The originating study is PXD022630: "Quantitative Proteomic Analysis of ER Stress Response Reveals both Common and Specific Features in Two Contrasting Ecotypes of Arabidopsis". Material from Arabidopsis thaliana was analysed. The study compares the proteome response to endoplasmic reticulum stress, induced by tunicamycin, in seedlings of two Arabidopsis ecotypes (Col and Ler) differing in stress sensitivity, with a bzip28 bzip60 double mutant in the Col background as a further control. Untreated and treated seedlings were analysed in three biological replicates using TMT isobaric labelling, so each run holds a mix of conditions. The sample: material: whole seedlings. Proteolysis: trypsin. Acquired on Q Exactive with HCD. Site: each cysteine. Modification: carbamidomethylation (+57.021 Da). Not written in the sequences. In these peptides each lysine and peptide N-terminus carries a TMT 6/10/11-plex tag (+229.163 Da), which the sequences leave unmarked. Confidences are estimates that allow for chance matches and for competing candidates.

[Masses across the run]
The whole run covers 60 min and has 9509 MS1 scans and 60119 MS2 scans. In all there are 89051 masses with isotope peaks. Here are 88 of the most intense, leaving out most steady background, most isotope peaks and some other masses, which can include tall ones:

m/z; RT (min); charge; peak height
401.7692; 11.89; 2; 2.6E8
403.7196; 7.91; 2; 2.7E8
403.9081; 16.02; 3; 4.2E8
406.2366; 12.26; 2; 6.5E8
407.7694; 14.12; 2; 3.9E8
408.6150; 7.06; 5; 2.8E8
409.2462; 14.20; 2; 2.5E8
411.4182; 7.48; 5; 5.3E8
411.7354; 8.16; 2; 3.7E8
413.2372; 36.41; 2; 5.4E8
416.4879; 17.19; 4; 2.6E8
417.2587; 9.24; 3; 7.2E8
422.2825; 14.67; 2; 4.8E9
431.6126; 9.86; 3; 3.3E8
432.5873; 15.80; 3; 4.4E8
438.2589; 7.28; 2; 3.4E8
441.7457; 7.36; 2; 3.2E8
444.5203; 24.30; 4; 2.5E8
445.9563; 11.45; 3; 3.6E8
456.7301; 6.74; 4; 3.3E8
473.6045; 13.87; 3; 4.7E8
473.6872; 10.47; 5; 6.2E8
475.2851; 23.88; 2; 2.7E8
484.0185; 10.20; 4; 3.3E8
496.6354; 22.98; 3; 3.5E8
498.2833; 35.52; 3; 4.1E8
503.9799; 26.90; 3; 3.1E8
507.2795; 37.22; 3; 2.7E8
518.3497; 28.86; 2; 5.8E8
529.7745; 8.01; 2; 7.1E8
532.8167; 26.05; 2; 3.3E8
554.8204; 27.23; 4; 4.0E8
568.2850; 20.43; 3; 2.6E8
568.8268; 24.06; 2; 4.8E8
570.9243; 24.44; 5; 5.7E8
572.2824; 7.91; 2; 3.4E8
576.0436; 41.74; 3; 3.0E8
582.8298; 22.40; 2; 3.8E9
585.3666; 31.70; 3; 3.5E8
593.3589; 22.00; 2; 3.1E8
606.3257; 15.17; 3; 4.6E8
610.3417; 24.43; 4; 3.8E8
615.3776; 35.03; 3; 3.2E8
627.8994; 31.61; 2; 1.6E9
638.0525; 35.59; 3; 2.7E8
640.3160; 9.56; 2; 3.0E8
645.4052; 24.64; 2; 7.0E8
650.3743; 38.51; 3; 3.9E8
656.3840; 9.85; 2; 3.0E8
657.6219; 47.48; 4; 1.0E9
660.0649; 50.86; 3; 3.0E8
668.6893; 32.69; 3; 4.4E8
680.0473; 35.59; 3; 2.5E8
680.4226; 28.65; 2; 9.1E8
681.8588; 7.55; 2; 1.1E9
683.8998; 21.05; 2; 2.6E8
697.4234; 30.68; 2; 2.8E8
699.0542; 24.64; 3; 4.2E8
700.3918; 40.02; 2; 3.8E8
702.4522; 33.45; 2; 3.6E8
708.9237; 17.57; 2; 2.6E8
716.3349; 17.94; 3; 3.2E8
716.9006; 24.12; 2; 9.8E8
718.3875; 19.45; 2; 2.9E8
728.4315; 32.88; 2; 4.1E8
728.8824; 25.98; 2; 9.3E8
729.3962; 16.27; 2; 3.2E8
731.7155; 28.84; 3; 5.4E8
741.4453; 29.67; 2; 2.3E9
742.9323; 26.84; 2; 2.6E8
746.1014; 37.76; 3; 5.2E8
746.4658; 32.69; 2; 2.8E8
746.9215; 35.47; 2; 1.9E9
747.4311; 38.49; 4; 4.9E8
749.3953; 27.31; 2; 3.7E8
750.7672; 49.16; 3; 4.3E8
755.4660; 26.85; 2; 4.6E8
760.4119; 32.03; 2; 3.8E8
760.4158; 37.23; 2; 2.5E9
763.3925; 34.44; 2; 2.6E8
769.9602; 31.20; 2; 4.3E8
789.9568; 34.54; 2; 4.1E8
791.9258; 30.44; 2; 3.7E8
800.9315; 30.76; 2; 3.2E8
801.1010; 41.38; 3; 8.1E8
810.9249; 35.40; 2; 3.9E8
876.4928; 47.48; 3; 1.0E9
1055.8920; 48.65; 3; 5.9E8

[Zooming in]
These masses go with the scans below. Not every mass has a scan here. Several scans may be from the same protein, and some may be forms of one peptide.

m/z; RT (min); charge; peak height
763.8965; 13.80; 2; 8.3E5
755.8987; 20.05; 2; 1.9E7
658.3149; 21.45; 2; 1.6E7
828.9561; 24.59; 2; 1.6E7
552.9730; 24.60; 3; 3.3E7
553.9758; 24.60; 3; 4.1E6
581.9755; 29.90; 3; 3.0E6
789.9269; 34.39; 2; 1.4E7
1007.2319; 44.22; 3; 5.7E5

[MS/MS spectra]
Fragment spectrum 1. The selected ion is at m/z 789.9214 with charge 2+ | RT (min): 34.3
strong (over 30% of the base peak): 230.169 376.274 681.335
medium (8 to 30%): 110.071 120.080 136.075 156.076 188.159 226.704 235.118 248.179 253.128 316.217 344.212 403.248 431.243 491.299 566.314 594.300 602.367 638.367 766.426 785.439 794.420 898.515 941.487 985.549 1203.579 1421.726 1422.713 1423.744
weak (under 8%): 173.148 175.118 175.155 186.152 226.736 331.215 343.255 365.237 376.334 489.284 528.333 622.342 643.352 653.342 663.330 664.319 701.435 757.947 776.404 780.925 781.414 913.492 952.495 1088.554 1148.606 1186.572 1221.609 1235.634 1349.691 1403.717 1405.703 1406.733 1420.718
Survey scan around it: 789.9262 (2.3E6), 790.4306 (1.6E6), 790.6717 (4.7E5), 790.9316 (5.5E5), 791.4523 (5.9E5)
What each peak is:
mz,ion
376.274,y1
491.299,y2
638.367,y3
785.439,y4
898.515,y5
985.549,y6
1148.606,y7
1235.634,y8
344.212,b1
431.243,b2
594.300,b3
681.335,b4
794.420,b5
941.487,b6
1088.554,b7
1203.579,b8
663.330,b4-18
776.404,b5-18
316.217,a1
403.248,a2
566.314,a3
653.342,a4
766.426,a5
913.492,a6
780.925,parent-18^2
781.414,parent-17^2
120.080,imm(F)
136.075,imm(Y)
230.169,cleaved tag
Proposed peptide: NSYSIFFDK
Match confidence: 90%
Other possibilities: none

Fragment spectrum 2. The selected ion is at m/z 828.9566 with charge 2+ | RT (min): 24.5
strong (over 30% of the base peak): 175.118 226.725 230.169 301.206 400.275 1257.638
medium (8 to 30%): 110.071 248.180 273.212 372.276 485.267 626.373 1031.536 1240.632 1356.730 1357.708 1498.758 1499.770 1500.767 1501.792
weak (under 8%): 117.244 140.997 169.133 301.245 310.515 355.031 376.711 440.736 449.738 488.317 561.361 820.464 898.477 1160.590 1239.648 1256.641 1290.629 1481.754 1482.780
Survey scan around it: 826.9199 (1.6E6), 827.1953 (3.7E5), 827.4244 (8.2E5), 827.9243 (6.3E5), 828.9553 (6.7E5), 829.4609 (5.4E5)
What each peak is:
mz,ion
175.118,y1
488.317,y4
1031.536,y10
1160.590,y11
1257.638,y12
1356.730,y13
301.206,b1
400.275,b2
626.373,b4
898.477,b7
1256.641,b11
1482.780,b13
1240.632,y12-17
273.212,a1
372.276,a2
230.169,cleaved tag
Proposed peptide: AVPEGSQAAESLLR
Match confidence: 99%
Other possibilities: none

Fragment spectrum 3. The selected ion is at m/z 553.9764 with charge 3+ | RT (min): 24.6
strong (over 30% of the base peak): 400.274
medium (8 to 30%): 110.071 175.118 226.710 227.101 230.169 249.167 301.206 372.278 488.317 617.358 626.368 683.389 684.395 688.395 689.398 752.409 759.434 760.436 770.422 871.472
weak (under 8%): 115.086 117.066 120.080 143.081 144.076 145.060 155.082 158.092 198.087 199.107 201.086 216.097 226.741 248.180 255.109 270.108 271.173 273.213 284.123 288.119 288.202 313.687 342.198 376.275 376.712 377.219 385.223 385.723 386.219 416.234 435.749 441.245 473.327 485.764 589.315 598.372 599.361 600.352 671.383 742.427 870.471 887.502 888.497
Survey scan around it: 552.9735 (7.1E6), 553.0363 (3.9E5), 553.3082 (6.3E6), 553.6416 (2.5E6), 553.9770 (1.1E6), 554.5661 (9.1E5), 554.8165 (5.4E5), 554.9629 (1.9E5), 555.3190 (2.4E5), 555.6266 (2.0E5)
What each peak is:
mz,ion
175.118,y1
288.202,y2
488.317,y4
617.358,y5
688.395,y6
759.434,y7
301.206,b1
400.274,b2
626.368,b4
683.389,b5
770.422,b6
158.092,y1-17
271.173,y2-17
870.471,y8-17
752.409,b6-18
273.213,a1
372.278,a2
598.372,a4
742.427,a6
115.086,int AA-28
117.066,int GS-28
143.081,int AA
145.060,int GS
198.087,int SQ-18
199.107,int PE-28
201.086,int AE
216.097,int SQ
227.101,int PE
270.108,int AES-18
284.123,int PEG
288.119,int AES
230.169,cleaved tag
684.395,b5 isotope
689.398,y6 isotope
760.436,y7 isotope
871.472,y8-17 isotope
Proposed peptide: AVPEGSQAAESLLR picked at isotope +3
Match confidence: 99%
Other possibilities: none

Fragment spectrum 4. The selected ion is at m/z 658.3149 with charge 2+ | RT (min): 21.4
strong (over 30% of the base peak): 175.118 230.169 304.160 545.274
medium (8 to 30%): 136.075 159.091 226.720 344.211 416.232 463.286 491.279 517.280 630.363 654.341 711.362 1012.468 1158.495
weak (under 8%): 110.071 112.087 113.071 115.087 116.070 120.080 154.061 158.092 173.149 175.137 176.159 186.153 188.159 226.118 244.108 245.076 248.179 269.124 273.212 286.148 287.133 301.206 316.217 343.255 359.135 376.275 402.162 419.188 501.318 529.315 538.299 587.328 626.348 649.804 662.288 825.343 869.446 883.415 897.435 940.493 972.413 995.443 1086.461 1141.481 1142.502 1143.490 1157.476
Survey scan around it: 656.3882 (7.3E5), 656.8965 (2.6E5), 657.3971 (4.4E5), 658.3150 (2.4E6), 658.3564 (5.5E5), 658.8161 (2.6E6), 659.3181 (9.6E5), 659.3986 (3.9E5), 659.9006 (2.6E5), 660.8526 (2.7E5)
What each peak is:
mz,ion
175.118,y1
304.160,y2
419.188,y3
662.288,y5
825.343,y6
972.413,y7
344.211,b1
491.279,b2
654.341,b3
711.362,b4
897.435,b5
1012.468,b6
158.092,y1-17
286.148,y2-18
287.133,y2-17
402.162,y3-17
995.443,b6-17
316.217,a1
463.286,a2
626.348,a3
869.446,a5
649.804,parent-17^2
244.108,int GW
245.076,int DE
359.135,int GWD
112.087,imm(R-17)
120.080,imm(F)
136.075,imm(Y)
159.091,imm(W)
230.169,cleaved tag
Proposed peptide: NFYGWDER
Match confidence: 99%
Other possibilities: none

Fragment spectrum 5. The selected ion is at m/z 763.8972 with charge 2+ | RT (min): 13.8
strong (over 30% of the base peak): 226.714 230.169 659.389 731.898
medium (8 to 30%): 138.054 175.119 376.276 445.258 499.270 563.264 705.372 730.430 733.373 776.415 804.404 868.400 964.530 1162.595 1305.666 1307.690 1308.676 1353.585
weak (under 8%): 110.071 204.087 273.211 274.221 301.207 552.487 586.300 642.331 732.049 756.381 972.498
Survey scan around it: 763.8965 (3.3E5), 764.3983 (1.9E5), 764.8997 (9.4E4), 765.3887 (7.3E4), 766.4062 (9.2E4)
What each peak is:
mz,ion
376.276,y1
659.389,y4
730.430,y5
964.530,y7
301.207,b1
563.264,b3
868.400,b6
1162.595,y9-64
499.270,b3-64
586.300,b4-64
733.373,b5-64
804.404,b6-64
273.211,a1
731.898,parent-64^2
230.169,cleaved tag
Proposed peptide: AM(ox)DSFAPGEK
Match confidence: 99%
Other possibilities: none

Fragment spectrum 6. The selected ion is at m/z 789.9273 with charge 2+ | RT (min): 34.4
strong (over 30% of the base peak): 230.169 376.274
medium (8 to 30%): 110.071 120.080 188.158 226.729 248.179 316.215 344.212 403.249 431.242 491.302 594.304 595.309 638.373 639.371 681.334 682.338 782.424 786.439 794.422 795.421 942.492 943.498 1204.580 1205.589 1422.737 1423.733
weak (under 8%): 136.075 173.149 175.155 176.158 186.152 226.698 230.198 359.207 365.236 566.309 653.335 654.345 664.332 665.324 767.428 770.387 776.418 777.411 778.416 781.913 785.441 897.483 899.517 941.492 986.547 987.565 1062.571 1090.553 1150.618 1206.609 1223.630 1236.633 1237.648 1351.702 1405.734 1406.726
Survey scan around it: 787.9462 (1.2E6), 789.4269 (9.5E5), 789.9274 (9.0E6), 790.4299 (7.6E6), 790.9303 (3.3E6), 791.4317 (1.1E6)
Same precursor as scan 1 and at about the same time. Recurring here: that scan's b3, b4, b5, b6, y1, y2, y3 and y4.
What each peak is:
mz,ion
376.274,y1
491.302,y2
638.373,y3
785.441,y4
344.212,b1
431.242,b2
594.304,b3
681.334,b4
794.422,b5
941.492,b6
767.428,y4-18
776.418,b5-18
316.215,a1
403.249,a2
566.309,a3
653.335,a4
120.080,imm(F)
136.075,imm(Y)
230.169,cleaved tag
Proposed peptide: NSYSIFFDK
Match confidence: 99%
Other possibilities: none

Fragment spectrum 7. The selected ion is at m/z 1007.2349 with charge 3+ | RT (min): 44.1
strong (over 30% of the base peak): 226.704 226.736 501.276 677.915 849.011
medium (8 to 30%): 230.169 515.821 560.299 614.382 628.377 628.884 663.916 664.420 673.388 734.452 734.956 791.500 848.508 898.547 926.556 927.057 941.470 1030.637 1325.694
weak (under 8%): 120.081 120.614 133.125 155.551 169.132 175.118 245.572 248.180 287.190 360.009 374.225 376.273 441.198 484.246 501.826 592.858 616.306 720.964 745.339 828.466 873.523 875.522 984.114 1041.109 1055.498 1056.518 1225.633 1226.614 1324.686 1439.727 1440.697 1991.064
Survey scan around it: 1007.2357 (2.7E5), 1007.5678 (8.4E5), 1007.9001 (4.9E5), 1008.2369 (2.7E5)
What each peak is:
mz,ion
175.118,y1
501.276,y5
616.306,y6
745.339,y7
941.470,y9
1055.498,y10
1225.633,y12
1324.686,y13
1439.727,y14
287.190,b1
374.225,b2
560.299,b3
673.388,b4
1030.637,b5
515.821,b5^2
592.858,b7^2
628.377,b8^2
677.915,b9^2
734.452,b10^2
848.508,b12^2
926.556,b14^2
484.246,y5-17
441.198,int PVED
230.169,cleaved tag
628.884,b8^2 isotope
734.956,b10^2 isotope
849.011,b12^2 isotope
927.057,b14^2 isotope
1056.518,y10 isotope
1325.694,y13 isotope
Proposed peptide: GSWIKPGAVLIDVGINPVEDPSAAR
Match confidence: 99%
Other possibilities: none

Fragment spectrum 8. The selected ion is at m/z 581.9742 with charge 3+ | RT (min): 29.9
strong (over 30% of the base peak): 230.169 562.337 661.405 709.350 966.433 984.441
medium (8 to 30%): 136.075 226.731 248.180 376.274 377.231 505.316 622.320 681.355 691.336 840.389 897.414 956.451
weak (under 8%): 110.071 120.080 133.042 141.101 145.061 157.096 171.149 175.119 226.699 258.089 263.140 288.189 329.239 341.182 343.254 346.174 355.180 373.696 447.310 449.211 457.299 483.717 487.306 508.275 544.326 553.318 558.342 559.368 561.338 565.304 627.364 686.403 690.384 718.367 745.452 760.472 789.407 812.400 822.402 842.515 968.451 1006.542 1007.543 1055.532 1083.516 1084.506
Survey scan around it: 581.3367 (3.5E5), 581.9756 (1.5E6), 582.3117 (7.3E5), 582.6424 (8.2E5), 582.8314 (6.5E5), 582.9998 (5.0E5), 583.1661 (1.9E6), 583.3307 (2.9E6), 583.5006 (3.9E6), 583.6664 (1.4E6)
What each peak is:
mz,ion
376.274,y1
505.316,y2
562.337,y3
661.405,y4
760.472,y5
508.275,b2
565.304,b3
622.320,b4
709.350,b5
840.389,b6
897.414,b7
984.441,b8
1083.516,b9
487.306,y2-18
544.326,y3-18
691.336,b5-18
966.433,b8-18
681.355,a5
812.400,a6
956.451,a8
145.061,int GS
157.096,int VG
120.080,imm(F)
230.169,cleaved tag
1084.506,b9 isotope
Proposed peptide: FMGGSMGSVVGEK
Match confidence: 99%
Other possibilities: none

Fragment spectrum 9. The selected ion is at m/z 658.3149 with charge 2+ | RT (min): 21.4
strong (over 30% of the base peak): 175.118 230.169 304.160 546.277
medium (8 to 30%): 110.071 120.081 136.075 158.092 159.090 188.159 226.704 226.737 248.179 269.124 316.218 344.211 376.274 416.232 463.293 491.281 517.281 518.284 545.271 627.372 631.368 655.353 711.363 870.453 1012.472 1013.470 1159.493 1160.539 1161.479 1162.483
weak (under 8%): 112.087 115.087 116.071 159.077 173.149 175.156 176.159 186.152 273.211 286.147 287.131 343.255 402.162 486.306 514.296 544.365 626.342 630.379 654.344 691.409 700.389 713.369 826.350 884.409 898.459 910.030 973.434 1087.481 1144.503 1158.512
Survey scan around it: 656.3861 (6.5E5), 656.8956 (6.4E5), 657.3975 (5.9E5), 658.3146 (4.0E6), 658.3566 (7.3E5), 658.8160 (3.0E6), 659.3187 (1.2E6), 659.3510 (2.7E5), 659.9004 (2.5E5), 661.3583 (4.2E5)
Same precursor as scan 4 and at about the same time. Recurring here: that scan's b1, b2, b3, b4, b6, y1 and y2.
What each peak is:
mz,ion
175.118,y1
304.160,y2
344.211,b1
491.281,b2
654.344,b3
711.363,b4
1012.472,b6
158.092,y1-17
286.147,y2-18
287.131,y2-17
402.162,y3-17
316.218,a1
626.342,a3
112.087,imm(R-17)
120.081,imm(F)
136.075,imm(Y)
159.090,imm(W)
230.169,cleaved tag
Proposed peptide: NFYGWDER
Match confidence: 99%
Other possibilities: none

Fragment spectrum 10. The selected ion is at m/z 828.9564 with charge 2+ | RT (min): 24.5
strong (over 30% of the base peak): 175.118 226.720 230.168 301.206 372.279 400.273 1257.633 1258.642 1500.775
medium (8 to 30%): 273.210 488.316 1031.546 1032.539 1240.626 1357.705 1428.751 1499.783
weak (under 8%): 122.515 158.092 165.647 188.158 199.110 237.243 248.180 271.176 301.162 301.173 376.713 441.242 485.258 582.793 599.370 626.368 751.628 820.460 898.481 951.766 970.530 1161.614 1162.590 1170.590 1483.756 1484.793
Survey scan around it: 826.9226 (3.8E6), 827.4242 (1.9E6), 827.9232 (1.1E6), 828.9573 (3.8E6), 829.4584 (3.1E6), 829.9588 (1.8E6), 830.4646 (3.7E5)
Same precursor as scan 2 and at about the same time. The peaks in common include scan 2's b1, b2, b4, b7, y1, y4, y10 and y12.
What each peak is:
mz,ion
175.118,y1
488.316,y4
1031.546,y10
1257.633,y12
301.206,b1
400.273,b2
626.368,b4
898.481,b7
158.092,y1-17
271.176,y2-17
273.210,a1
372.279,a2
230.168,cleaved tag
Proposed peptide: AVPEGSQAAESLLR
Match confidence: 90%
Other possibilities: none

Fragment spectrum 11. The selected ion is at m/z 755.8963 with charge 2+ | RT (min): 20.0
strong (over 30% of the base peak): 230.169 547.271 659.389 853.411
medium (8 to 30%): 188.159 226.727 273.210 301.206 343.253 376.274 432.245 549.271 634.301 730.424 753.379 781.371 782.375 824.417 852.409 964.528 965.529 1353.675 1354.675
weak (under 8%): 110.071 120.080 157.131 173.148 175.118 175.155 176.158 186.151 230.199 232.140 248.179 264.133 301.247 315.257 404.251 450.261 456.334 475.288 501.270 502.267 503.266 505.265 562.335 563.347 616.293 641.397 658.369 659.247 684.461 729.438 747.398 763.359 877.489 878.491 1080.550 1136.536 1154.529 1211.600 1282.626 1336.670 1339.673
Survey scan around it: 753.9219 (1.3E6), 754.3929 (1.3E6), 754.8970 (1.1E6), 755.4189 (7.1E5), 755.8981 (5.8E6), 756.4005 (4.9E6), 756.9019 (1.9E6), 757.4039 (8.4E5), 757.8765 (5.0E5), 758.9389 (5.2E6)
Relative to scan 5, this peptide measures about 16.00 Da lighter. Recurring here: that scan's b1, y1, y4, y5 and y7. Moved by the same mass: that scan's b3 to 547.271, b6 to 852.409.
What each peak is:
mz,ion
376.274,y1
562.335,y3
659.389,y4
730.424,y5
877.489,y6
964.528,y7
301.206,b1
432.245,b2
547.271,b3
634.301,b4
781.371,b5
852.409,b6
616.293,b4-18
763.359,b5-18
273.210,a1
404.251,a2
753.379,a5
824.417,a6
120.080,imm(F)
230.169,cleaved tag
563.347,y3 isotope
Proposed peptide: AMDSFAPGEK
Match confidence: 99%
Other possibilities: none

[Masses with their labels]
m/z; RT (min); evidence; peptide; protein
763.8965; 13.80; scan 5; AM(ox)DSFAPGEK; accD
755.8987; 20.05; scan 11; AMDSFAPGEK; accD
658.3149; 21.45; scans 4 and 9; NFYGWDER; accD
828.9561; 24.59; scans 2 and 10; AVPEGSQAAESLLR; accD
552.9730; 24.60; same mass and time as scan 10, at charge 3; AVPEGSQAAESLLR; accD
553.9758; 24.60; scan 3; AVPEGSQAAESLLR picked at isotope +3; accD
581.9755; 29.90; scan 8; FMGGSMGSVVGEK; accD
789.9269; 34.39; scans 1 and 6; NSYSIFFDK; accD
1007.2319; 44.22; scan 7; GSWIKPGAVLIDVGINPVEDPSAAR; FOLD4

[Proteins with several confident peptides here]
- Scans 1, 2, 3, 4, 5, 6, 8, 9, 10 and 11: 5 peptides of Acetyl-coenzyme A carboxylase carboxyl transferase subunit beta, chloroplastic (accD, P56765). These scans cover residues 24-33, 48-55, 92-100, 331-343 and 443-456 of its 488 residues.